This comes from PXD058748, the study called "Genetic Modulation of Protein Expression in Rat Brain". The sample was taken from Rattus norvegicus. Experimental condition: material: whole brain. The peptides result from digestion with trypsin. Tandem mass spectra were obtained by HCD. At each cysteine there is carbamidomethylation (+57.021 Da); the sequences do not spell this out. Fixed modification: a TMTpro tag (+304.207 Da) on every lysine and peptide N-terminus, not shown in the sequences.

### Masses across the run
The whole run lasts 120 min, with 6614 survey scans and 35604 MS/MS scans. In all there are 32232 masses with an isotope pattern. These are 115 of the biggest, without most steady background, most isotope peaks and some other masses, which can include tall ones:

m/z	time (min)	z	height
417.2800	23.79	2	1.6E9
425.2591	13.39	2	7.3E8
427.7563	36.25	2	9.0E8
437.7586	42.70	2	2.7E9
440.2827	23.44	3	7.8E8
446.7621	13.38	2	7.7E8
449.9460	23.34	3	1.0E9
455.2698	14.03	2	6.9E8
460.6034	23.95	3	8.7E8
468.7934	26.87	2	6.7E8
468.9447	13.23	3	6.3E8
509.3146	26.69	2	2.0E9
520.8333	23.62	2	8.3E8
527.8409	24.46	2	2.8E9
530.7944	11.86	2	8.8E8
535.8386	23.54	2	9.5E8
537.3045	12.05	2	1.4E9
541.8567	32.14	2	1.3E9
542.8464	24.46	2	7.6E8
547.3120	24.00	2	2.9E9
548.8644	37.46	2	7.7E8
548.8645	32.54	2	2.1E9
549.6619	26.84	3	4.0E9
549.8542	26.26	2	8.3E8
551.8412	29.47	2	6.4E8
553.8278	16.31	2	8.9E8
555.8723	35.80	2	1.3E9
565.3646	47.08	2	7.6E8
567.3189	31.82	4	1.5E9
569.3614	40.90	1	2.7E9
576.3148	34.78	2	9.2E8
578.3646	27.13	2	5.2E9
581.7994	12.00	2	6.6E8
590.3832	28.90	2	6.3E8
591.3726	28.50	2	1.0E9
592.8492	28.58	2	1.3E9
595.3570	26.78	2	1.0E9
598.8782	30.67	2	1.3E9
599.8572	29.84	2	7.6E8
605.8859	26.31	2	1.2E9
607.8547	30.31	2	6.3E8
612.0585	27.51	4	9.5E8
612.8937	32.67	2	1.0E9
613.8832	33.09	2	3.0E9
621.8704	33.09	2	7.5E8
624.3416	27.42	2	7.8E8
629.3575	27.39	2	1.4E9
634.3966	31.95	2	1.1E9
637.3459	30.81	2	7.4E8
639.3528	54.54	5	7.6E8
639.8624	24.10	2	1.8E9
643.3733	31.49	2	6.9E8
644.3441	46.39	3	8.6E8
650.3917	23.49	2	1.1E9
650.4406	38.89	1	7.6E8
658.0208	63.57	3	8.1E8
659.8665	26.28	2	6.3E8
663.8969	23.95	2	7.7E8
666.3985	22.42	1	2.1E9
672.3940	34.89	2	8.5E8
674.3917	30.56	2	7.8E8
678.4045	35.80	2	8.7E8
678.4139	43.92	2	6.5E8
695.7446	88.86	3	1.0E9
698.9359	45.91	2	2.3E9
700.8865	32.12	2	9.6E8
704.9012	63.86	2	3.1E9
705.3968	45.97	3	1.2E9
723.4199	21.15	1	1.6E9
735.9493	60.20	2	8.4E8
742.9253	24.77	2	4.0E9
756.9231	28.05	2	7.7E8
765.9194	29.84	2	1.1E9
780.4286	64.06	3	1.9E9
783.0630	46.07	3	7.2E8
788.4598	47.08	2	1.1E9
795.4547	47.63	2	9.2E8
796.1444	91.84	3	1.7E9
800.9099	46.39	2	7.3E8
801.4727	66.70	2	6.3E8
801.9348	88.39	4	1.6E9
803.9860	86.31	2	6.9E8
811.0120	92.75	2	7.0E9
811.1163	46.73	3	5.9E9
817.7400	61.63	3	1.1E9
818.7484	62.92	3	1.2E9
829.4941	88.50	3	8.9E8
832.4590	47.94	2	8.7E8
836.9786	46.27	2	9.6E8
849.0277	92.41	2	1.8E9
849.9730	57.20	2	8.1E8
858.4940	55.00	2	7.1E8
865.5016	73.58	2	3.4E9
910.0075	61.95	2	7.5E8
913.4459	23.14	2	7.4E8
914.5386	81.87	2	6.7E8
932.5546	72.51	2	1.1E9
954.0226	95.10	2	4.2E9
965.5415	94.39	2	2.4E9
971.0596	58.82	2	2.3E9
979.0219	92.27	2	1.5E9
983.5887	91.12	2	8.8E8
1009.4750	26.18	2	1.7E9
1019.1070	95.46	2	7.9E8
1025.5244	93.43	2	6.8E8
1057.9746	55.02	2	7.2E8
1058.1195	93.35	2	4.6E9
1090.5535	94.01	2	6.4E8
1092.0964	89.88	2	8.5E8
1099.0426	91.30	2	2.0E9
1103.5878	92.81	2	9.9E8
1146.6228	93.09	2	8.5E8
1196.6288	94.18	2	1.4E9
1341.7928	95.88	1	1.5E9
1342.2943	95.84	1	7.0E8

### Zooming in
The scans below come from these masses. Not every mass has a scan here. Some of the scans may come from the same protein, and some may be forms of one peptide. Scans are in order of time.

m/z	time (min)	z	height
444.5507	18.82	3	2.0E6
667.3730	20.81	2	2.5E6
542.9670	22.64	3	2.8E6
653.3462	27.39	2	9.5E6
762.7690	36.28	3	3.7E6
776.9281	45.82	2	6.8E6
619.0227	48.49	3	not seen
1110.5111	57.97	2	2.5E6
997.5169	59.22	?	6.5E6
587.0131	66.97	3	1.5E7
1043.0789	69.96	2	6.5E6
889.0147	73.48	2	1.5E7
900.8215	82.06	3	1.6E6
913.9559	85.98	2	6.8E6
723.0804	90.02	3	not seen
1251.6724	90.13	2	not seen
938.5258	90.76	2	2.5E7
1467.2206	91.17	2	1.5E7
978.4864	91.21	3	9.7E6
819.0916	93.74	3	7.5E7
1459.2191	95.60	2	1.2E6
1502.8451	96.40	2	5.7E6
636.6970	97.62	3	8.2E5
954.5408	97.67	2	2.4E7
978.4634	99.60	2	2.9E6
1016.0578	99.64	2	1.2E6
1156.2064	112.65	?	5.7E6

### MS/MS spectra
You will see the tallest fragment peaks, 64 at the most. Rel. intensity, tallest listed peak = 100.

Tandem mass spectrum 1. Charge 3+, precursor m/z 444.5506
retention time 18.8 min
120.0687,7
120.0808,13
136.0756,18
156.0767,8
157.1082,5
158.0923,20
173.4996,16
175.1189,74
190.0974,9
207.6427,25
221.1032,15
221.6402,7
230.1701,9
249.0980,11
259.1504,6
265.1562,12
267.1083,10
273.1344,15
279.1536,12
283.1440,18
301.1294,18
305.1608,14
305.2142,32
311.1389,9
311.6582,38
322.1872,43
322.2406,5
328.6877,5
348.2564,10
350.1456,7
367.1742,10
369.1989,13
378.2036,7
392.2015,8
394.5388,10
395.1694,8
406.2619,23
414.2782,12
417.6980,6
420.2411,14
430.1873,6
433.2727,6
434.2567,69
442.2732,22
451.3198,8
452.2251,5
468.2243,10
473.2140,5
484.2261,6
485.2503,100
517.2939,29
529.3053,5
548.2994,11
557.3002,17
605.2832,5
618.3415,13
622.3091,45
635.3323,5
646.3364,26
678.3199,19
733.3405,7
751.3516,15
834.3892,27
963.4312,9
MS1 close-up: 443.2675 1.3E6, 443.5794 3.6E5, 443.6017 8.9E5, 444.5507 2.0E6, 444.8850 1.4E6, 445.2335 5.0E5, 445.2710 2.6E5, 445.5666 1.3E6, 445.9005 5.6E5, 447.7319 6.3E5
Marked peaks: 175.12 y1+, 322.19 y2+, 485.25 y3+, 622.31 y4+, 311.66 y4++, 751.35 y5+, 434.26 b1+, 157.11 y1-H2O+, 158.09 y1-NH3+, 305.16 y2-NH3+, 468.22 y3-NH3+, 605.28 y4-NH3+, 733.34 y5-H2O+, 367.17 y5-H2O++, 834.39 y6-CH4SO+, 517.29 b2-CH4SO+, 646.34 b3-CH4SO+, 406.26 a1+, 249.10 int. EH-H2O, 267.11 int. EH, 273.13 int. HY-CO, 283.14 int. YF-CO, 301.13 int. HY, 311.14 int. YF, 120.08 immonium F, 136.08 immonium Y, 305.21 whole tag
Likeliest peptide: EM(+15.99)EHYFR, 99%
From: Phosphoacetylglucosamine mutase (Pgm3, A6I1U8)

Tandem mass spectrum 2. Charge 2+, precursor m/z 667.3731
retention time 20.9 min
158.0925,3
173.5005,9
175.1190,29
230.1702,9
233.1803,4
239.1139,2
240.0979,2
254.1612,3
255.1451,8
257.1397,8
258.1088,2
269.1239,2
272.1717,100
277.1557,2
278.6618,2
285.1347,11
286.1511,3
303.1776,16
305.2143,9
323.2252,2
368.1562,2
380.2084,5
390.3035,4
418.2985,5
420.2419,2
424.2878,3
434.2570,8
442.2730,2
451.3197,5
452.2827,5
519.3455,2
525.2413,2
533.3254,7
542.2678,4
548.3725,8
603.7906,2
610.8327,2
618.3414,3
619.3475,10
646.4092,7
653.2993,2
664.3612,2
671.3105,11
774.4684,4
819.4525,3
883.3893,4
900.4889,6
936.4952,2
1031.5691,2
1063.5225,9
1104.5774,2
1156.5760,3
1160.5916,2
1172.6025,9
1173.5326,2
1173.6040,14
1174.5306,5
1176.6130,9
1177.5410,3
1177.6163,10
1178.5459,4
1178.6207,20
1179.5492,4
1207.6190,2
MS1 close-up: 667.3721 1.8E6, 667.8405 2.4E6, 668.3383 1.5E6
Marked peaks: 175.12 y1+, 303.18 y2+, 900.49 y7+, 434.26 b1+, 533.33 b2+, 646.41 b3+, 774.47 b4+, 1031.57 b6+, 158.09 y1-NH3+, 286.15 y2-NH3+, 542.27 y4-H2O+, 671.31 y5-NH3+, 305.21 whole tag
Likeliest peptide: EVLQQEQR, 99%
From: RAB6-interacting golgin (Gorab, B1H222)

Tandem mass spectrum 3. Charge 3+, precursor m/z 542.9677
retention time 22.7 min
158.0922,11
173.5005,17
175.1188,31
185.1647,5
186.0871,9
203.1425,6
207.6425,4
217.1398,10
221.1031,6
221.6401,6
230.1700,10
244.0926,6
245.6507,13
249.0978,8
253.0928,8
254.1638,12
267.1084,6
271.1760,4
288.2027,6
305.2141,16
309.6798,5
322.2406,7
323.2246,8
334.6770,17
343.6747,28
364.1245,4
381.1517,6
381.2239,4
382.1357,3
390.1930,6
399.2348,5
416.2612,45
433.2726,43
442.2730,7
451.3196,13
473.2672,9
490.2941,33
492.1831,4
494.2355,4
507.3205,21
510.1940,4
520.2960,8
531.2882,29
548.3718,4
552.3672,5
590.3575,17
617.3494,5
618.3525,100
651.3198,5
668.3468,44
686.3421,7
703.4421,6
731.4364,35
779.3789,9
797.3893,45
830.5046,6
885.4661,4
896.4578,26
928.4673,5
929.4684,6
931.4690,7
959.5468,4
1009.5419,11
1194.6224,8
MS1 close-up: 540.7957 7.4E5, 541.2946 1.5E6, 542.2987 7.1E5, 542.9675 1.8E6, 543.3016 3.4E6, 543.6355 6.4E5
Marked peaks: 175.12 y1+, 288.20 y2+, 416.26 y3+, 531.29 y4+, 668.35 y5+, 334.68 y5++, 797.39 y6+, 896.46 y7+, 1009.54 y8+, 1194.62 y10+, 433.27 b1+, 490.29 b2+, 618.35 b3+, 731.44 b4+, 830.50 b5+, 959.55 b6+, 158.09 y1-NH3+, 271.18 y2-NH3+, 399.23 y3-NH3+, 651.32 y5-NH3+, 779.38 y6-H2O+, 390.19 y6-H2O++, 473.27 b2-NH3+, 590.36 a3+, 703.44 a4+, 186.09 int. GQ, 244.09 int. DQ, 249.10 int. EH-H2O, 253.09 int. HD, 267.11 int. EH, 364.12 int. EHD-H2O, 381.15 int. HDQ, 382.14 int. EHD, 494.24 int. HDQL, 510.19 int. EHDQ, 305.21 whole tag
Likeliest peptide: QGQLVEHDQLR, 99%
From: Antigen peptide transporter 2 (Tap2, P36372)

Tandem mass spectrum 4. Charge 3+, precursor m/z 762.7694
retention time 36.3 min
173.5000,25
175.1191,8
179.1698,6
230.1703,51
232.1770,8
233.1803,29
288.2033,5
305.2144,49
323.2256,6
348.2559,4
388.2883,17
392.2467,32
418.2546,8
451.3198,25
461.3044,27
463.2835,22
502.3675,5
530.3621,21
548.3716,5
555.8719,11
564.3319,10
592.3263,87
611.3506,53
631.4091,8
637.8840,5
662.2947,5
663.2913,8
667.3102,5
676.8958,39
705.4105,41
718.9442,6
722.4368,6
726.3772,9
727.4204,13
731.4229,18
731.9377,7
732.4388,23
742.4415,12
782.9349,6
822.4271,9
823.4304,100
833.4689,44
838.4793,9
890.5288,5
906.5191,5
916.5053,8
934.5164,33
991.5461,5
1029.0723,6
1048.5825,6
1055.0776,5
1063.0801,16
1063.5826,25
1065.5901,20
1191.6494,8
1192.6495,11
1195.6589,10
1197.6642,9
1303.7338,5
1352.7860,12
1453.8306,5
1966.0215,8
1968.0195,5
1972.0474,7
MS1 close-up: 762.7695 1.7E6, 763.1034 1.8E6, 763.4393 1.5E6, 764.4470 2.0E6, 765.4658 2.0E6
Marked peaks: 451.32 y1+, 611.35 y2+, 726.38 y3+, 823.43 y4+, 1352.79 y6+, 676.90 y6++, 1453.83 y7+, 727.42 y7++, 392.25 b1+, 463.28 b2+, 592.33 b3+, 705.41 b4+, 833.47 b5+, 934.52 b6+, 732.44 b8++, 838.48 b10++, 782.93 y8-NH3++, 916.51 b6-H2O+, 564.33 a3+, 906.52 a6+, 502.37 int. PK-CO, 530.36 int. PK, 631.41 int. TPK, 742.44 int. PKPD, 305.21 whole tag
Likeliest peptide: SAEIQTPKPDCK, 99%
From: RAB6-interacting golgin (Gorab, B1H222)

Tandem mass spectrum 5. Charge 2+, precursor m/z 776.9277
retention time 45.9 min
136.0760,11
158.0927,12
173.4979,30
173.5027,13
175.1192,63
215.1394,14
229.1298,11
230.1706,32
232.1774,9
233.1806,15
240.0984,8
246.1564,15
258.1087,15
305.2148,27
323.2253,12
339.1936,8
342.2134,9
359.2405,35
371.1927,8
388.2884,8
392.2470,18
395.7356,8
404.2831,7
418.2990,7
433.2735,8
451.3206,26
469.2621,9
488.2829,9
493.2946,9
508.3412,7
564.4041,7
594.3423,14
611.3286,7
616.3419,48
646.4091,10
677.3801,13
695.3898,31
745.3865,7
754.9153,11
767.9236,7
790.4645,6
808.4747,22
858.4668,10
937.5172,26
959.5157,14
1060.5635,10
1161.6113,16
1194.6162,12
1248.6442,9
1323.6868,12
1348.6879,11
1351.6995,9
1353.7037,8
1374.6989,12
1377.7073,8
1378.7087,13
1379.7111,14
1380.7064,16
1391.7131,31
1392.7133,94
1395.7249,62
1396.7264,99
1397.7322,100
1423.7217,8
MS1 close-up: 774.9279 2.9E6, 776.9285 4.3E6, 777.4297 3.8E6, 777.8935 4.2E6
Marked peaks: 175.12 y1+, 246.16 y2+, 359.24 y3+, 488.28 y4+, 616.34 y5+, 745.39 y6+, 858.47 y7+, 959.52 y8+, 1060.56 y9+, 1161.61 y10+, 392.25 b1+, 493.29 b2+, 594.34 b3+, 695.39 b4+, 808.47 b5+, 937.52 b6+, 1194.62 b8+, 158.09 y1-NH3+, 229.13 y2-NH3+, 342.21 y3-NH3+, 677.38 b4-H2O+, 790.46 b5-H2O+, 767.92 prec-H2O++, 371.19 int. LEQ, 305.21 whole tag
Likeliest peptide: STTTLEQEIAR, 99%
From: DnaJ homolog subfamily C member 17 (Dnajc17, D3ZSC8)

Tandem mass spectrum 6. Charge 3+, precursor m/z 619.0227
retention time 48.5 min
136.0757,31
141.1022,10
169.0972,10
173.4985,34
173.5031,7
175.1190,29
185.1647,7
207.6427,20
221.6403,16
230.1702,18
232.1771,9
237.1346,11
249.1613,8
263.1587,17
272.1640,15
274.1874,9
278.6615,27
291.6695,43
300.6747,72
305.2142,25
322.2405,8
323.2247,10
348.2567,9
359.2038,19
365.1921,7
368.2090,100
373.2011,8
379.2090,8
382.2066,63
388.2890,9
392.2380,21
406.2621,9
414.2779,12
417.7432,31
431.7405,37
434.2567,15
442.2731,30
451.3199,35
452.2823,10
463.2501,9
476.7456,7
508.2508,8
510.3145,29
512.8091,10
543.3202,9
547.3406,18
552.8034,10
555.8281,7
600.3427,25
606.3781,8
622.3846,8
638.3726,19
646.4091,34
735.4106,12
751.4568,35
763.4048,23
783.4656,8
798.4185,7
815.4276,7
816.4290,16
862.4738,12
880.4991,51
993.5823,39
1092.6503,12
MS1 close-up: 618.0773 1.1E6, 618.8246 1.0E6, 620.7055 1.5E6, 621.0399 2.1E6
Marked peaks: 175.12 y1+, 274.19 y2+, 510.31 y4+, 638.37 y5+, 751.46 y6+, 880.50 y7+, 993.58 y8+, 1092.65 y9+, 442.27 b1+, 221.64 b1++, 543.32 b2+, 272.16 b2++, 600.34 b3+, 300.67 b3++, 763.40 b4+, 382.21 b4++, 862.47 b5+, 431.74 b5++, 552.80 b7++, 263.16 b2-H2O++, 291.67 b3-H2O++, 373.20 b4-H2O++, 414.28 a1+, 735.41 a4+, 237.13 int. HV, 365.19 int. QHV, 379.21 int. LQH, 508.25 int. ELQH, 136.08 immonium Y, 305.21 whole tag
Likeliest peptide: HTGYVIELQHVVR, 99%
From: Glutamine--tRNA ligase (Qars1, Q66H61)

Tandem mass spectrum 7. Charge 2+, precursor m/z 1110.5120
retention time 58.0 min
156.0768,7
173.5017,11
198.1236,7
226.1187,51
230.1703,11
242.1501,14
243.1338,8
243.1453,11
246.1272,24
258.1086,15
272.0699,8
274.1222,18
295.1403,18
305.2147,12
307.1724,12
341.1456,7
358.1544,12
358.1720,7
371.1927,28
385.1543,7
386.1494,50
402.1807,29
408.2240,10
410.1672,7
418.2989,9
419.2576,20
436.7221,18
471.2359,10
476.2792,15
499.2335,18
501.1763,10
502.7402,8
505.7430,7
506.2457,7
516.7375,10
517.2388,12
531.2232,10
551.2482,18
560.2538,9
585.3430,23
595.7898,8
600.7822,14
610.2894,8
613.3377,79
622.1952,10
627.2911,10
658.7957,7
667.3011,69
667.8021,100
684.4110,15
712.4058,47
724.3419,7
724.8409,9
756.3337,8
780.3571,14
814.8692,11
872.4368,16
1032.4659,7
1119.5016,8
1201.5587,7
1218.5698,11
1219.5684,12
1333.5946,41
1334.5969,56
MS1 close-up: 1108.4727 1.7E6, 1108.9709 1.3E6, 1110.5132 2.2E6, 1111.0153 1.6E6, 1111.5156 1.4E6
Marked peaks: 419.26 b1+, 476.28 b2+, 613.34 b3+, 712.41 b4+, 872.44 b5+, 1032.47 b6+, 1119.50 b7+, 1218.57 b8+, 1333.59 b9+, 667.30 b9++, 243.13 y2-H2O+, 371.19 y3-H2O+, 600.78 b8-H2O++, 585.34 a3+, 684.41 a4+, 341.15 int. DPQ, 386.15 int. PQC, 402.18 int. QCL, 499.23 int. PQCL, 501.18 int. DPQC, 531.22 int. CLQE, 627.29 int. PQCLQ, 756.33 int. PQCLQE, 305.21 whole tag, 667.80 b9++ M+1, 1219.57 b8+ M+1, 1334.60 b9+ M+1
Likeliest peptide: NGHVCCSVDPQCLQEL, 99%
From: Protein kinase C-binding protein NELL2 (Nell2, Q62918)

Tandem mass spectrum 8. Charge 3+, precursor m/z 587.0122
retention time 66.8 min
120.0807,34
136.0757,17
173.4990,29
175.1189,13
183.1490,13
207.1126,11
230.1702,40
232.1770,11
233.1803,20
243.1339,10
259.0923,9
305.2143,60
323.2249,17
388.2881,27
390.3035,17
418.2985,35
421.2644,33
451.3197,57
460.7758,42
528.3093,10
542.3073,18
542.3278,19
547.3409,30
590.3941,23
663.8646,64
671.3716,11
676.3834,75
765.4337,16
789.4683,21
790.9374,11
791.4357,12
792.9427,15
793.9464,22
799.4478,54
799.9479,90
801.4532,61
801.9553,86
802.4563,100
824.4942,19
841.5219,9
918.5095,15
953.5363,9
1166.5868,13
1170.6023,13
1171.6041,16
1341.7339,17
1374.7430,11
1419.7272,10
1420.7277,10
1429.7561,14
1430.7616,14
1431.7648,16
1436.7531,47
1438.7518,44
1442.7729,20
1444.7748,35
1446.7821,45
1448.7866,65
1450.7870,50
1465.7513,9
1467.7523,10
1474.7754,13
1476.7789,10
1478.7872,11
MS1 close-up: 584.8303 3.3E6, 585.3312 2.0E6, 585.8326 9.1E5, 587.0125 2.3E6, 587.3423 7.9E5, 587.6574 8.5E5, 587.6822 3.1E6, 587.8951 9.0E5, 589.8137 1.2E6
Marked peaks: 451.32 y1+, 841.52 y4+, 421.26 y4++, 542.33 y6++, 1341.73 y8+, 671.37 y8++, 418.30 b1+, 547.34 b2+, 676.38 b3+, 789.47 b4+, 918.51 b5+, 590.39 y2-NH3+, 824.49 y4-NH3+, 953.54 y5-NH3+, 390.30 a1+, 120.08 immonium F, 305.21 whole tag
Likeliest peptide: LEEIESFRK, 99%
From: ERC protein 2 (Erc2, Q8K3M6)

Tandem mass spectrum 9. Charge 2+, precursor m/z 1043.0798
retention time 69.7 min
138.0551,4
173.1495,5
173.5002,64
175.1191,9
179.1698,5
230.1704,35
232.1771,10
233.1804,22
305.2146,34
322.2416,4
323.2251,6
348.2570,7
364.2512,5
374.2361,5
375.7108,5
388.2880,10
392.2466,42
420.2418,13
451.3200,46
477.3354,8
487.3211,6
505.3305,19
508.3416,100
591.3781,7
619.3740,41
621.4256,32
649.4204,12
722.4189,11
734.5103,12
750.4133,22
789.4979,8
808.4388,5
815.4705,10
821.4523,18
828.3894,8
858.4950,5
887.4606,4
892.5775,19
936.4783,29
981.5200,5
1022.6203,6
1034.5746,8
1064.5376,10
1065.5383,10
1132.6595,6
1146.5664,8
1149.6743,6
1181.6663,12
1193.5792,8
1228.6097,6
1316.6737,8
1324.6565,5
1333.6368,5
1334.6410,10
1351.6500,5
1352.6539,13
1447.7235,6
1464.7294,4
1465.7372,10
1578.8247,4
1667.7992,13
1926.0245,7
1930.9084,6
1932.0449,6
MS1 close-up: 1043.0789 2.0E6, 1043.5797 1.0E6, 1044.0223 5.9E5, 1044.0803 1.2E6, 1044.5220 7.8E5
Marked peaks: 451.32 y1+, 508.34 y2+, 621.43 y3+, 734.51 y4+, 892.58 y6+, 1149.67 y8+, 392.25 b1+, 505.33 b2+, 619.37 b3+, 750.41 b4+, 821.45 b5+, 936.48 b6+, 1064.54 b7+, 1193.58 b8+, 1351.65 b10+, 1464.73 b11+, 1132.66 y8-NH3+, 487.32 b2-H2O+, 1333.64 b10-H2O+, 364.25 a1+, 477.34 a2+, 591.38 a3+, 722.42 a4+, 1034.57 prec-NH3++, 305.21 whole tag, 1065.54 b7+ M+1
Likeliest peptide: SLNMADQEGTLIGK, 99%
From: Splicing factor, arginine/serine-rich 14 (Predicted) (Sugp2, A6KA71)

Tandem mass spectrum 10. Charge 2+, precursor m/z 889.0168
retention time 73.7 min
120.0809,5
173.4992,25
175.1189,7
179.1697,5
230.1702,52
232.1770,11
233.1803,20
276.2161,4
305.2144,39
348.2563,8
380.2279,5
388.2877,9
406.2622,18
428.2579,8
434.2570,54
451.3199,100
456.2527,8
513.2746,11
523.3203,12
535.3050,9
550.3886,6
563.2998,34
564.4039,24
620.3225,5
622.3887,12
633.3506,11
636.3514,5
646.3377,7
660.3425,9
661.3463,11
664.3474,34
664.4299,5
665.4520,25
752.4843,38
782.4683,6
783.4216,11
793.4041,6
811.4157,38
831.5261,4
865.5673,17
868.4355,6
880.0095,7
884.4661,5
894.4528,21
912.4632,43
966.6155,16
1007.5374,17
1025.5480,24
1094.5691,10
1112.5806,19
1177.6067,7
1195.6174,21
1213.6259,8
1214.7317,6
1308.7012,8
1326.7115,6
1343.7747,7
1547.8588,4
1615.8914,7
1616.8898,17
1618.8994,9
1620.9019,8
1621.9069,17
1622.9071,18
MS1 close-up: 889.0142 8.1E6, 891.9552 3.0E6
Marked peaks: 451.32 y1+, 564.40 y2+, 665.45 y3+, 752.48 y4+, 865.57 y5+, 966.62 y6+, 1214.73 y8+, 1343.77 y9+, 434.26 b1+, 563.30 b2+, 664.35 b3+, 811.42 b4+, 912.46 b5+, 1025.55 b6+, 1112.58 b7+, 1213.63 b8+, 1326.71 b9+, 646.34 b3-H2O+, 793.40 b4-H2O+, 894.45 b5-H2O+, 1007.54 b6-H2O+, 1094.57 b7-H2O+, 1195.62 b8-H2O+, 1308.70 b9-H2O+, 406.26 a1+, 535.31 a2+, 636.35 a3+, 783.42 a4+, 884.47 a5+, 880.01 prec-H2O++, 120.08 immonium F, 305.21 whole tag
Likeliest peptide: EETFTLSTIK, 99%
From: Coatomer subunit gamma-1 (Copg1, Q4AEF8)

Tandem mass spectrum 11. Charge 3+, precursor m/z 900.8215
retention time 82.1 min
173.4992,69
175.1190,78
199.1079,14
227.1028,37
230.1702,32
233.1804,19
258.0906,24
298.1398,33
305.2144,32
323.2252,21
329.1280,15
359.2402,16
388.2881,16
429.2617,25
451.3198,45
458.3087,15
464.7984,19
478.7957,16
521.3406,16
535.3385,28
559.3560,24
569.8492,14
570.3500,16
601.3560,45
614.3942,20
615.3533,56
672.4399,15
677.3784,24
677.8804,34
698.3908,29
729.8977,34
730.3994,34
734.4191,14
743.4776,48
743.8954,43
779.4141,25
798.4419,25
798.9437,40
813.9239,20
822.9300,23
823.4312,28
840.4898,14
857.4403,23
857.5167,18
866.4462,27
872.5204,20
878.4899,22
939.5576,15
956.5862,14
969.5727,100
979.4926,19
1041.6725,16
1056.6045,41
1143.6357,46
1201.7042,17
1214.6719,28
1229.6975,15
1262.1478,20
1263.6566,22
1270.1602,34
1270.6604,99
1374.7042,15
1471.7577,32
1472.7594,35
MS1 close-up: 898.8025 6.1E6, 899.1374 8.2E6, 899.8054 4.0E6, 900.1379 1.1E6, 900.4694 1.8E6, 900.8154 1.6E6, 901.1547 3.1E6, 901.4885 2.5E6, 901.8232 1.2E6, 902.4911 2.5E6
Marked peaks: 175.12 y1+, 359.24 y3+, 458.31 y4+, 559.36 y5+, 672.44 y6+, 743.48 y7+, 872.52 y8+, 969.57 y9+, 1056.60 y10+, 1143.64 y11+, 1214.67 y12+, 1374.70 y13+, 1471.76 y14+, 857.52 b5+, 429.26 b5++, 956.59 b6+, 478.80 b6++, 535.34 b7++, 1229.70 b8+, 615.35 b8++, 743.90 b10++, 779.41 b11++, 822.93 b12++, 866.45 b13++, 979.49 b15++, 614.39 b3-NH3+, 840.49 b5-NH3+, 939.56 b6-NH3+, 813.92 b12-H2O++, 857.44 b13-H2O++, 1201.70 a8+, 199.11 int. PE-CO, 227.10 int. PE, 258.09 int. CP, 298.14 int. PEA, 329.13 int. PCA, 305.21 whole tag, 823.43 b12++ M+1, 1472.76 y14+ M+1
Likeliest peptide: GLRPEVICPCASSPEALTVAIR, 99%
From: Disco-interacting protein 2 homolog A (Dip2a, F1LZ43)

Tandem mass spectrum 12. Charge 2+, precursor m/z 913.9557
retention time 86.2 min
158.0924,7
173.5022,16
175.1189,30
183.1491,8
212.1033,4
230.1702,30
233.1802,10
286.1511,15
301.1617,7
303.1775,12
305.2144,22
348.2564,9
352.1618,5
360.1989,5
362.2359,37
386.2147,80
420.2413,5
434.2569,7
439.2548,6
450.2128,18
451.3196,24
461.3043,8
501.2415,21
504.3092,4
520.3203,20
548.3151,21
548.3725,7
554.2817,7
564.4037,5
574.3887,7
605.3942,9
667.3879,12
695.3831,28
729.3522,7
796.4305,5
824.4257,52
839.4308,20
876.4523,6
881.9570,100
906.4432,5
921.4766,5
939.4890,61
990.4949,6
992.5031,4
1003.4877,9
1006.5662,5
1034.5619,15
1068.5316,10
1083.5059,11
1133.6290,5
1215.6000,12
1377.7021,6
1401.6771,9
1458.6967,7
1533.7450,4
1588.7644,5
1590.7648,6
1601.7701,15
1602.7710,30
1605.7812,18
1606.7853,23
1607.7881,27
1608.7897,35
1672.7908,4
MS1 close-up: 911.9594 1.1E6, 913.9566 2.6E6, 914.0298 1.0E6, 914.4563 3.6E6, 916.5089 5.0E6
Marked peaks: 175.12 y1+, 303.18 y2+, 450.21 y3+, 906.44 y7+, 1003.49 y8+, 362.24 b1+, 548.32 b2+, 695.38 b3+, 824.43 b4+, 921.48 b5+, 1034.56 b6+, 1133.63 b7+, 1377.70 b9+, 158.09 y1-NH3+, 286.15 y2-NH3+, 386.21 y3-CH4SO+, 501.24 y4-CH4SO+, 729.35 y6-CH4SO+, 939.49 y8-CH4SO+, 1068.53 y9-CH4SO+, 1215.60 y10-CH4SO+, 1401.68 y11-CH4SO+, 520.32 a2+, 667.39 a3+, 796.43 a4+, 1006.57 a6+, 881.96 prec-CH4SO++, 439.25 int. EPLV, 554.28 int. PLVED, 305.21 whole tag
Likeliest peptide: GWFEPLVEDM(+15.99)QR, 99%
From: Apolipoprotein E (Apoe, P02650)

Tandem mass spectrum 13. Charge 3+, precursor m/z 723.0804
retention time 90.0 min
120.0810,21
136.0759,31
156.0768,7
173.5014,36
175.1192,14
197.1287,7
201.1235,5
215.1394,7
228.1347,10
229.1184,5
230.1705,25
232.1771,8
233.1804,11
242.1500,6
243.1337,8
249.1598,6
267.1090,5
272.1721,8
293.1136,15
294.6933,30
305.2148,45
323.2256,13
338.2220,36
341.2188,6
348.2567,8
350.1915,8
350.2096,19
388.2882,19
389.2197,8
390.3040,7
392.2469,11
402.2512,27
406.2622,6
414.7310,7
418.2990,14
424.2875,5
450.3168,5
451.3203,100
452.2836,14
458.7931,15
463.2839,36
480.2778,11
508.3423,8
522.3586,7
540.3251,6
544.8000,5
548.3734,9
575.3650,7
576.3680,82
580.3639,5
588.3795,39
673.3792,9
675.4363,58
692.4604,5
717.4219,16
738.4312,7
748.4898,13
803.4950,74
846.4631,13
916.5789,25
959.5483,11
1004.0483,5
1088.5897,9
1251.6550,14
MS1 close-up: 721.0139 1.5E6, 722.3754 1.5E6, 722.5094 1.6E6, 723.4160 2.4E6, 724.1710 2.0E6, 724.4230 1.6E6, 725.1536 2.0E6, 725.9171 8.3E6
Marked peaks: 451.32 y1+, 588.38 y2+, 294.69 y2++, 717.42 y3+, 846.46 y4+, 959.55 y5+, 480.28 y5++, 1088.59 y6+, 544.80 y6++, 1251.66 y7+, 392.25 b1+, 463.28 b2+, 576.37 b3+, 675.44 b4+, 803.50 b5+, 916.58 b6+, 350.21 y3-H2O++, 414.73 y4-H2O++, 548.37 a3+, 215.14 int. EL-CO, 228.13 int. VQ, 242.15 int. QI, 243.13 int. EL, 267.11 int. EH, 293.11 int. YE, 341.22 int. LVQ, 136.08 immonium Y, 305.21 whole tag
Likeliest peptide: SALVQIYELEEHK, 99%
From: 5'-AMP-activated protein kinase subunit gamma-1 (Prkag1, P80385)

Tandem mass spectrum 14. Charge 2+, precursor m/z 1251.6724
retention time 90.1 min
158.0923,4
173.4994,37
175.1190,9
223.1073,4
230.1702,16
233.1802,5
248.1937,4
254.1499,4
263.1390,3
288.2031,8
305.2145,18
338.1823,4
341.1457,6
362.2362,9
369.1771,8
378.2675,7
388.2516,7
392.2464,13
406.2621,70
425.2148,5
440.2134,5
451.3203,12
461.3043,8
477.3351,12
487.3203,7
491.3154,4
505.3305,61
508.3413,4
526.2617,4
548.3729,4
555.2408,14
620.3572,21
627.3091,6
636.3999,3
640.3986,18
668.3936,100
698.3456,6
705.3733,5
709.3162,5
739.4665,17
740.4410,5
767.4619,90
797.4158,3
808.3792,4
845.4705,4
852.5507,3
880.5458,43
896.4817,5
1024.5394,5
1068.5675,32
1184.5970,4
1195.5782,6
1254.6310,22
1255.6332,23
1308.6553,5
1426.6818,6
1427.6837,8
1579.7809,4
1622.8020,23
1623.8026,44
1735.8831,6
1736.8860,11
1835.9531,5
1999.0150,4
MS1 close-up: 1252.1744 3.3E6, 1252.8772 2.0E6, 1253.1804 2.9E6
Marked peaks: 175.12 y1+, 338.18 y2+, 425.21 y3+, 526.26 y4+, 627.31 y5+, 698.35 y6+, 797.42 y7+, 896.48 y8+, 1068.57 y10+, 1254.63 y12+, 1426.68 y14+, 1622.80 y16+, 1735.88 y17+, 406.26 b1+, 505.33 b2+, 668.39 b3+, 767.46 b4+, 880.55 b5+, 158.09 y1-NH3+, 487.32 b2-H2O+, 378.27 a1+, 477.34 a2+, 640.40 a3+, 739.47 a4+, 852.55 a5+, 254.15 int. PVG, 263.14 int. VY, 369.18 int. PVGD, 440.21 int. PVGDA, 555.24 int. PVGDAD, 305.21 whole tag, 1255.63 y12+ M+1, 1427.68 y14+ M+1, 1623.80 y16+ M+1, 1736.89 y17+ M+1
Likeliest peptide: TVYVLPVGDADATVVATTSYR, 99%
From: MAP6 domain containing 1 (Map6d1, A0ABK0L8G5)

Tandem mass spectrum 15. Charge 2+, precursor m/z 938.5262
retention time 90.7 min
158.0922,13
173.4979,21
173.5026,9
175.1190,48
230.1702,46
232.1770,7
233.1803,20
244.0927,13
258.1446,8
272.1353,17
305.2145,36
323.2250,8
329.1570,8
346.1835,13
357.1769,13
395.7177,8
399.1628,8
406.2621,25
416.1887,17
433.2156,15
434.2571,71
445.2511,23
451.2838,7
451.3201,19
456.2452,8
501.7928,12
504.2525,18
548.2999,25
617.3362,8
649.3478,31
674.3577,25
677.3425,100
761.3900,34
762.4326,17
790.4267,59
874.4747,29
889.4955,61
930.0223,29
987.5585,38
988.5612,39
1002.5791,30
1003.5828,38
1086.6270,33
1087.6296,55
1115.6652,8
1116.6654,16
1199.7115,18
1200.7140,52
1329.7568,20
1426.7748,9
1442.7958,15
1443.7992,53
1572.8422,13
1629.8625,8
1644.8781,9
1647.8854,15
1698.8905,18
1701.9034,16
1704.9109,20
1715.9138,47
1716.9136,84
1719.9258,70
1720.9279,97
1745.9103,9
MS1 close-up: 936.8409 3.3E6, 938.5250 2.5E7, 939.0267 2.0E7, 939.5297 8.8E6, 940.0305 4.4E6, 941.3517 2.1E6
Marked peaks: 175.12 y1+, 346.18 y3+, 433.22 y4+, 504.25 y5+, 617.34 y6+, 674.36 y7+, 761.39 y8+, 874.47 y9+, 987.56 y10+, 1086.63 y11+, 1199.71 y12+, 1442.80 y14+, 434.26 b1+, 548.30 b2+, 677.34 b3+, 790.43 b4+, 889.50 b5+, 1002.58 b6+, 1115.67 b7+, 158.09 y1-NH3+, 272.14 y2-NH3+, 329.16 y3-NH3+, 416.19 y4-NH3+, 406.26 a1+, 649.35 a3+, 762.43 a4+, 244.09 int. NE, 258.14 int. LSG, 357.18 int. NEI, 456.25 int. NEIV, 305.21 whole tag, 988.56 y10+ M+1
Likeliest peptide: ENEIVLLSGLASGNR, 99%
From: A-kinase anchor protein SPHKAP (Sphkap, P0C6C0)

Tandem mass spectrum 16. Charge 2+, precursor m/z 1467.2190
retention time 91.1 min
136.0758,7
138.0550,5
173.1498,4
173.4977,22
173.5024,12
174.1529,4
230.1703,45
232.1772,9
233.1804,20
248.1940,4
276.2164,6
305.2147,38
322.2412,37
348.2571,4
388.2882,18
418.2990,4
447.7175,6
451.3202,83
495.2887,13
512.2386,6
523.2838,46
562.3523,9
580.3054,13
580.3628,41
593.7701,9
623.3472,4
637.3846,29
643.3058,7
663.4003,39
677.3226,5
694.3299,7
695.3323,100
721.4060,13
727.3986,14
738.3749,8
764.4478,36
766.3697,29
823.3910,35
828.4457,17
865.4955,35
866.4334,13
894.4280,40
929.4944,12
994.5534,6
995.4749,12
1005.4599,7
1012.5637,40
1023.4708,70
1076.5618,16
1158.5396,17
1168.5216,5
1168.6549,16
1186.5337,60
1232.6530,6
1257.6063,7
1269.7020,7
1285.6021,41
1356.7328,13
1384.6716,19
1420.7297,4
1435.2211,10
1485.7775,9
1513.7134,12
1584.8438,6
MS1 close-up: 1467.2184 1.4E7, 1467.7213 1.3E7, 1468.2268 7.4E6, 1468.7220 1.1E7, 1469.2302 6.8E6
Marked peaks: 451.32 y1+, 580.36 y2+, 727.40 y3+, 828.45 y4+, 929.49 y5+, 1076.56 y6+, 1232.65 y8+, 1420.73 y10+, 562.35 y2-H2O+, 663.40 y3-CH4SO+, 764.45 y4-CH4SO+, 865.50 y5-CH4SO+, 1012.56 y6-CH4SO+, 1168.65 y8-CH4SO+, 1269.70 y9-CH4SO+, 1356.73 y10-CH4SO+, 1485.78 y11-CH4SO+, 1435.22 prec-CH4SO++, 136.08 immonium Y, 305.21 whole tag
Likeliest peptide: WGDAGAEYVMESTGVFTTM(+15.99)EK, 90%
From: a variant or close relative of Glyceraldehyde-3-phosphate dehydrogenase (Gapdh, P04797)

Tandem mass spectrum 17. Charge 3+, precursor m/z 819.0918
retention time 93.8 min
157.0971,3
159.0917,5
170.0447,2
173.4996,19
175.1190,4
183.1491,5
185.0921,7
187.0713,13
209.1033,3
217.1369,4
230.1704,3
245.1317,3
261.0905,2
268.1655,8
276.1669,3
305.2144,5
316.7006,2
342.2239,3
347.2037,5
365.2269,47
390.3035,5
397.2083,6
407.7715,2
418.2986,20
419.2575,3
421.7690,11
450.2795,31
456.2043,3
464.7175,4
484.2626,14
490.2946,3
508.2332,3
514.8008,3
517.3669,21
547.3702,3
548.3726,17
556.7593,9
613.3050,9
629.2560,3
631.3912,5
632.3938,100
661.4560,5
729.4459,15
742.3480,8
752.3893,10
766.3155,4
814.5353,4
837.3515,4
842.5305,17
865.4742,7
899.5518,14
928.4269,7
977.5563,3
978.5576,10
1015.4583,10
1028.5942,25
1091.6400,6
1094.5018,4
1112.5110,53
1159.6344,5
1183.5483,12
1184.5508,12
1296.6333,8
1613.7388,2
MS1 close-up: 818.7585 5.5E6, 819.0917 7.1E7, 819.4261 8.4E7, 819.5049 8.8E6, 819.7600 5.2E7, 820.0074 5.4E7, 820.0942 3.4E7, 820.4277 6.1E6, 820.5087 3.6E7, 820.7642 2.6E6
Marked peaks: 175.12 y1+, 276.17 y2+, 347.20 y3+, 484.26 y4+, 613.31 y5+, 742.35 y6+, 928.43 y7+, 464.72 y7++, 1015.46 y8+, 508.23 y8++, 1112.51 y9+, 556.76 y9++, 1183.55 y10+, 1296.63 y11+, 1613.74 y14+, 418.30 b1+, 517.37 b2+, 632.39 b3+, 729.45 b4+, 842.53 b5+, 899.55 b6+, 1028.59 b7+, 1159.63 b8+, 456.20 y7-NH3++, 1094.50 y9-H2O+, 390.30 a1+, 814.54 a5+, 157.10 int. PS-CO, 185.09 int. PS, 187.07 int. GE, 209.10 int. HA, 217.14 int. ML-CO, 245.13 int. ML, 261.09 int. EM, 268.17 int. PLG, 397.21 int. PLGE, 629.26 int. PSWEE, 766.32 int. PSWEEH, 159.09 immonium W, 305.21 whole tag, 1184.55 y10+ M+1
Likeliest peptide: LVDPLGEMLAPSWEEHATR, 99%
From: Phosphoacetylglucosamine mutase (Pgm3, A6I1U8)
Probable second peptide in the scan: NAFDLLLPK (2+), giving 490.29 b2+, 548.37 y2+, 661.46 y3+, 752.39 b4+, 865.47 b5+, 978.56 b6+, 1091.64 b7+

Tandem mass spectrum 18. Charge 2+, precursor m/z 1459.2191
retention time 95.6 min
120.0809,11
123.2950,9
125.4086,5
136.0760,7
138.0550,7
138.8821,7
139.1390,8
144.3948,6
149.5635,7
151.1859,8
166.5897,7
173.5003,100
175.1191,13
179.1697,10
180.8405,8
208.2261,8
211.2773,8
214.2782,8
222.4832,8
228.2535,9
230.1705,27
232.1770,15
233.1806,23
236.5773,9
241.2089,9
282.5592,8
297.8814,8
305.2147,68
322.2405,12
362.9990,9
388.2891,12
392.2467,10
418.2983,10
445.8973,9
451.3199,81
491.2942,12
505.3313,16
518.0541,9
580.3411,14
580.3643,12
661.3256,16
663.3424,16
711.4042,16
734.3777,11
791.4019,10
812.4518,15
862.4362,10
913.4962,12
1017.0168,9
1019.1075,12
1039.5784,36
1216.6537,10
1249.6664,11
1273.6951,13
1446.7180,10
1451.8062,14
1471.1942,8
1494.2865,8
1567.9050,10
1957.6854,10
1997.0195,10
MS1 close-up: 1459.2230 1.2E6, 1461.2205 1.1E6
Compared with scan 16, the neutral mass is about 16.00 Da lighter. The peaks in common include that scan's y1+ and y2+. Shifted by that mass: that scan's y3+ to 711.40, y4+ to 812.45, y5+ to 913.50, y8+ to 1216.65.
Marked peaks: 451.32 y1+, 580.36 y2+, 711.40 y3+, 812.45 y4+, 913.50 y5+, 1216.65 y8+, 491.29 b1+, 663.34 b3+, 734.38 b4+, 791.40 b5+, 862.44 b6+, 120.08 immonium F, 136.08 immonium Y, 305.21 whole tag
Likeliest peptide: WGDAGAEYVMESTGVFTTMEK, 99%
From: a variant or close relative of Glyceraldehyde-3-phosphate dehydrogenase (Gapdh, P04797)

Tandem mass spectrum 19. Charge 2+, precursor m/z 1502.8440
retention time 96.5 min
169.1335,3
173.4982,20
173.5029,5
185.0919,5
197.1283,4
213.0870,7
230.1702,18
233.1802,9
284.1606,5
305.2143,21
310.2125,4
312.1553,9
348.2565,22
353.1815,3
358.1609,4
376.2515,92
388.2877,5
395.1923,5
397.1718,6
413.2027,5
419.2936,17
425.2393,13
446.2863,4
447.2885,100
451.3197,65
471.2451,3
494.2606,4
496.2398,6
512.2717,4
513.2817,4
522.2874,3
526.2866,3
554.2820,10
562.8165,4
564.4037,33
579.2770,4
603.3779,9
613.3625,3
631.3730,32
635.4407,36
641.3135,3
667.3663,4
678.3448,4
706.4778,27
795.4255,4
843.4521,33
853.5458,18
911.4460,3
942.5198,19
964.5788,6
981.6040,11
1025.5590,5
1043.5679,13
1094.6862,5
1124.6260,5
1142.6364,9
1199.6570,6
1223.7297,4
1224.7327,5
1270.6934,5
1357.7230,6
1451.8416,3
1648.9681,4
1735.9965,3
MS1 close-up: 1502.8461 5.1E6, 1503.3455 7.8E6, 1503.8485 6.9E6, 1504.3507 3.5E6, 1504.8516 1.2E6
Marked peaks: 451.32 y1+, 564.40 y2+, 635.44 y3+, 706.48 y4+, 853.55 y5+, 981.60 y6+, 1094.69 y7+, 1223.73 y8+, 1451.84 y10+, 376.25 b1+, 447.29 b2+, 631.37 b4+, 843.45 b6+, 942.52 b7+, 1043.57 b8+, 1142.64 b9+, 1199.66 b10+, 1270.69 b11+, 1357.72 b12+, 964.58 y6-NH3+, 613.36 b4-H2O+, 1025.56 b8-H2O+, 1124.63 b9-H2O+, 348.26 a1+, 419.29 a2+, 603.38 a4+, 169.13 int. PV-CO, 185.09 int. PS, 197.13 int. PV, 213.09 int. PD, 284.16 int. SPV, 310.21 int. PVL, 312.16 int. PDV, 353.18 int. APSP, 358.16 int. LDE, 397.17 int. PSPD, 413.20 int. PDVT, 425.24 int. PVLD, 471.25 int. LDEI, 496.24 int. PSPDV, 512.27 int. PDVTV, 554.28 int. PVLDE, 667.37 int. PVLDEI, 305.21 whole tag, 1224.73 y8+ M+1
Likeliest peptide: AAPSPDVTVGASPVLDEIQFAALK, 99%
From: Splicing factor, arginine/serine-rich 14 (Predicted) (Sugp2, A6KA71)

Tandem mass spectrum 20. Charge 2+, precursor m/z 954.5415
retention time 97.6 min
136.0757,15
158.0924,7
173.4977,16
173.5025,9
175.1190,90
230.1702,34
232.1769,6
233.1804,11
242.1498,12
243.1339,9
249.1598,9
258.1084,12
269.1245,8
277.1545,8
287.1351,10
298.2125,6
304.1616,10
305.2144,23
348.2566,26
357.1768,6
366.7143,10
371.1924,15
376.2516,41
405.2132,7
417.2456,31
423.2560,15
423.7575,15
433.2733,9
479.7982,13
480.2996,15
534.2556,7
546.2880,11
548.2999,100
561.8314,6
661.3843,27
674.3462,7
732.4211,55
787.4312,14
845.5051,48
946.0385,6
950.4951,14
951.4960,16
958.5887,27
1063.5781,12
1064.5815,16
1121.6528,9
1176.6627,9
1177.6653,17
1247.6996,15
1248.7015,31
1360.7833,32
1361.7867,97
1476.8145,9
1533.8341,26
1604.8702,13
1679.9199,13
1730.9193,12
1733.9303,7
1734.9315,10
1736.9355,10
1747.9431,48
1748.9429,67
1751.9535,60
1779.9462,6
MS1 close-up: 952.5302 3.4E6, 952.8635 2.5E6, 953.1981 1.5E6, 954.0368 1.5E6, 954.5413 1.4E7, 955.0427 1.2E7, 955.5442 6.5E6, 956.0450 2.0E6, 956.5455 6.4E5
Marked peaks: 175.12 y1+, 304.16 y2+, 417.25 y3+, 546.29 y4+, 674.35 y5+, 787.43 y6+, 950.50 y7+, 1063.58 y8+, 1176.66 y9+, 1247.70 y10+, 1360.78 y11+, 376.25 b1+, 433.27 b2+, 548.30 b3+, 661.38 b4+, 732.42 b5+, 845.51 b6+, 958.59 b7+, 1121.65 b8+, 158.09 y1-NH3+, 287.14 y2-NH3+, 348.26 a1+, 242.15 int. LQ, 243.13 int. EI, 249.16 int. LY-CO, 258.11 int. QE, 277.15 int. LY, 298.21 int. IAL, 357.18 int. GDIA, 371.19 int. LQE, 405.21 int. YLQ, 534.26 int. YLQE, 136.08 immonium Y, 305.21 whole tag, 951.50 y7+ M+1, 1064.58 y8+ M+1
Likeliest peptide: AGDIALLYLQEIER, 99%
From: Tetratricopeptide repeat protein 7B (Ttc7b, A0A8I6A7F1)

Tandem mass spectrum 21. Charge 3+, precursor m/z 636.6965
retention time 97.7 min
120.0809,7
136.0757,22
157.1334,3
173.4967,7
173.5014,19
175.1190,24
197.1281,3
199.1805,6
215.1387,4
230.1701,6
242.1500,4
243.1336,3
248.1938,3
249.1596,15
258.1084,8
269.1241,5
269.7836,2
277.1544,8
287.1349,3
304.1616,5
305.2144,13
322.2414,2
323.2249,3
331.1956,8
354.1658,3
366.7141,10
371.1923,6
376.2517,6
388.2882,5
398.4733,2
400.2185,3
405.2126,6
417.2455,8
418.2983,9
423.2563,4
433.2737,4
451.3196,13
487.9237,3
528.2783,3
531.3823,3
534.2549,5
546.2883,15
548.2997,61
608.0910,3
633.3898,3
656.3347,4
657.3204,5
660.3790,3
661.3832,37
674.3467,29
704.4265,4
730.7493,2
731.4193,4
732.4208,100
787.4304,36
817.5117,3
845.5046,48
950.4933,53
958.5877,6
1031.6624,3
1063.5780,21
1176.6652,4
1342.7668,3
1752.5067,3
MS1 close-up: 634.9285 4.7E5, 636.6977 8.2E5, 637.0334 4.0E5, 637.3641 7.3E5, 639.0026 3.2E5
The same neutral mass as scan 20, at another charge and at about the same time. The peaks in common include that scan's y2+, y3+, y4+, y5+, y6+, y7+, y8+ and y9+.
Marked peaks: 175.12 y1+, 304.16 y2+, 417.25 y3+, 546.29 y4+, 674.35 y5+, 787.43 y6+, 950.49 y7+, 1063.58 y8+, 1176.67 y9+, 376.25 b1+, 433.27 b2+, 548.30 b3+, 661.38 b4+, 732.42 b5+, 845.50 b6+, 958.59 b7+, 287.13 y2-NH3+, 400.22 y3-NH3+, 528.28 y4-H2O+, 656.33 y5-H2O+, 657.32 y5-NH3+, 1342.77 y11-H2O+, 633.39 a4+, 704.43 a5+, 817.51 a6+, 215.14 int. EI-CO, 242.15 int. LQ, 243.13 int. EI, 249.16 int. LY-CO, 258.11 int. QE, 277.15 int. LY, 371.19 int. LQE, 405.21 int. YLQ, 534.25 int. YLQE, 136.08 immonium Y, 305.21 whole tag
Likeliest peptide: AGDIALLYLQEIER, 99%
From: Tetratricopeptide repeat protein 7B (Ttc7b, A0A8I6A7F1)

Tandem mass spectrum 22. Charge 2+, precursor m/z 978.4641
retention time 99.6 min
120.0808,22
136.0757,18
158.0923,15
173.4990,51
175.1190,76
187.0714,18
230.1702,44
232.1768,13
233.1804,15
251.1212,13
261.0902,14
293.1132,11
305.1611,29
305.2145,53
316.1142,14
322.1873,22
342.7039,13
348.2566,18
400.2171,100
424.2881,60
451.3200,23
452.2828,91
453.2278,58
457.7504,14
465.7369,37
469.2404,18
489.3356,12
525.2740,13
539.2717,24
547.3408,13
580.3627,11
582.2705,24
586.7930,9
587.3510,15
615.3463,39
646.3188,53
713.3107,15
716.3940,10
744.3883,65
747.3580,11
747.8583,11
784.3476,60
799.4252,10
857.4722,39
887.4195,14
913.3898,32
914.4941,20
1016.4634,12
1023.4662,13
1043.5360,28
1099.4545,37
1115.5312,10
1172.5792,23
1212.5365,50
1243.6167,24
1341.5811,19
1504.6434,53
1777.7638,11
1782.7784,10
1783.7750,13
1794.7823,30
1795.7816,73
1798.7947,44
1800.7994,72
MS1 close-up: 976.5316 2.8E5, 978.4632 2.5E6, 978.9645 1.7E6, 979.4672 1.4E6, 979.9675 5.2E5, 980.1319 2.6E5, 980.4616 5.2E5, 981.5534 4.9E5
Marked peaks: 175.12 y1+, 322.19 y2+, 453.23 y3+, 582.27 y4+, 713.31 y5+, 784.35 y6+, 913.39 y7+, 1099.45 y9+, 1212.54 y10+, 1341.58 y11+, 1504.64 y12+, 452.28 b1+, 615.35 b2+, 744.39 b3+, 857.47 b4+, 914.49 b5+, 1043.54 b6+, 1172.58 b7+, 1243.62 b8+, 158.09 y1-NH3+, 305.16 y2-NH3+, 424.29 a1+, 587.35 a2+, 716.39 a3+, 187.07 int. GE, 261.09 int. ME, 293.11 int. YE, 316.11 int. GEE, 120.08 immonium F, 136.08 immonium Y, 305.21 whole tag
Likeliest peptide: FYELGEEAMEMFR, 99%
From: Potassium voltage-gated channel subfamily A member 2 (Kcna2, P63142)

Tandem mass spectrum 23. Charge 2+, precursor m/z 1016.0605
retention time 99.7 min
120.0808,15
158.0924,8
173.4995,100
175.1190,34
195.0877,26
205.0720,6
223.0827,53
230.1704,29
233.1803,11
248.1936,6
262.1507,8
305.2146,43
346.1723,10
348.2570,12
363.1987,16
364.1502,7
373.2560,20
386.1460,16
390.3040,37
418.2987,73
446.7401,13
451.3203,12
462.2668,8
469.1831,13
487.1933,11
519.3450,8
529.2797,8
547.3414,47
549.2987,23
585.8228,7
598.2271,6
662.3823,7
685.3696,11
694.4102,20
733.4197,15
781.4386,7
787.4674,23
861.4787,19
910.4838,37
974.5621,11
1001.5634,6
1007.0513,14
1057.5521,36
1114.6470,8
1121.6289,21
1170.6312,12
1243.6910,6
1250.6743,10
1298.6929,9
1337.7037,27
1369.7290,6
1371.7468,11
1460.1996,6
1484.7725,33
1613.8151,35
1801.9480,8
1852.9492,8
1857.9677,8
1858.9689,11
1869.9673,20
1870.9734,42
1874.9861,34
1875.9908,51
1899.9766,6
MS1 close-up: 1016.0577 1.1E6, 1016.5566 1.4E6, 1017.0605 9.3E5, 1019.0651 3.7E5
Marked peaks: 175.12 y1+, 262.15 y2+, 363.20 y3+, 462.27 y4+, 549.30 y5+, 662.38 y6+, 733.42 y7+, 861.48 y8+, 974.56 y9+, 1121.63 y10+, 1250.67 y11+, 1337.70 y12+, 1484.77 y13+, 1613.82 y14+, 418.30 b1+, 547.34 b2+, 694.41 b3+, 781.44 b4+, 910.48 b5+, 1057.55 b6+, 1170.63 b7+, 1298.69 b8+, 1369.73 b9+, 158.09 y1-NH3+, 346.17 y3-NH3+, 390.30 a1+, 519.35 a2+, 1007.05 prec-H2O++, 364.15 int. EFS, 120.08 immonium F, 305.21 whole tag
Likeliest peptide: IEFSEFIQALSVTSR, 99%
From: Neuronal calcium sensor 1 (Ncs1, P62168)

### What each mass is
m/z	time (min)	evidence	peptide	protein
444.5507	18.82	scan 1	EM(+15.99)EHYFR	Pgm3
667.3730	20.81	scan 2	EVLQQEQR	Gorab
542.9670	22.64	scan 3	QGQLVEHDQLR	Tap2
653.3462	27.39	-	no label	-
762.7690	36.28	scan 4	SAEIQTPKPDCK	Gorab
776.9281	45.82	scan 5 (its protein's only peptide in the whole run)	STTTLEQEIAR	Dnajc17 (rests on one peptide)
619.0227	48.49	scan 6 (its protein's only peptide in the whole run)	HTGYVIELQHVVR	Qars1 (rests on one peptide)
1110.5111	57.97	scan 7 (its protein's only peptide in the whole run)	NGHVCCSVDPQCLQEL	Nell2 (rests on one peptide)
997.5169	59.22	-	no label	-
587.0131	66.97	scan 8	LEEIESFRK	Erc2
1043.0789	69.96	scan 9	SLNMADQEGTLIGK	Sugp2
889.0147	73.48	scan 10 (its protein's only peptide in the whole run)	EETFTLSTIK	Copg1 (rests on one peptide)
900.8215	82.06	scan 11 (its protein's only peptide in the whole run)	GLRPEVICPCASSPEALTVAIR	Dip2a (rests on one peptide)
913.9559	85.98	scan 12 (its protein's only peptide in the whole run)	GWFEPLVEDM(+15.99)QR	Apoe (rests on one peptide)
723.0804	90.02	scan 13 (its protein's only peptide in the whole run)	SALVQIYELEEHK	Prkag1 (rests on one peptide)
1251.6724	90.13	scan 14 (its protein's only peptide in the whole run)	TVYVLPVGDADATVVATTSYR	Map6d1 (rests on one peptide)
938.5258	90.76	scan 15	ENEIVLLSGLASGNR	Sphkap
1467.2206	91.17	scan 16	WGDAGAEYVMESTGVFTTM(+15.99)EK	a variant or close relative of Gapdh
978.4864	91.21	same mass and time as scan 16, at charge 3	WGDAGAEYVMESTGVFTTM(+15.99)EK	a variant or close relative of Gapdh
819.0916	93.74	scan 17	LVDPLGEMLAPSWEEHATR	Pgm3
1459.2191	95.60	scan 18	WGDAGAEYVMESTGVFTTMEK	a variant or close relative of Gapdh
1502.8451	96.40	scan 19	AAPSPDVTVGASPVLDEIQFAALK	Sugp2
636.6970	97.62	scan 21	AGDIALLYLQEIER	Ttc7b
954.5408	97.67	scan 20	AGDIALLYLQEIER	Ttc7b
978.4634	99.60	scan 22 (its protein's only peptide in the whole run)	FYELGEEAMEMFR	Kcna2 (rests on one peptide)
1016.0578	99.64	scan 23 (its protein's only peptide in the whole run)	IEFSEFIQALSVTSR	Ncs1 (rests on one peptide)
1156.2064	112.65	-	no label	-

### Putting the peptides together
- Scans 1 and 17: 2 peptides of Phosphoacetylglucosamine mutase (Pgm3, A6I1U8). These scans cover residues 75-93 and 223-229 of its 552 residues.
- Scans 2 and 4: 2 peptides of RAB6-interacting golgin (Gorab, B1H222). These scans cover residues 121-132 and 147-154 of its 368 residues.
- Scans 9 and 19: 2 peptides of Splicing factor, arginine/serine-rich 14 (Predicted) (Sugp2, A6KA71). These scans cover residues 206-219 and 264-287 of its 1068 residues.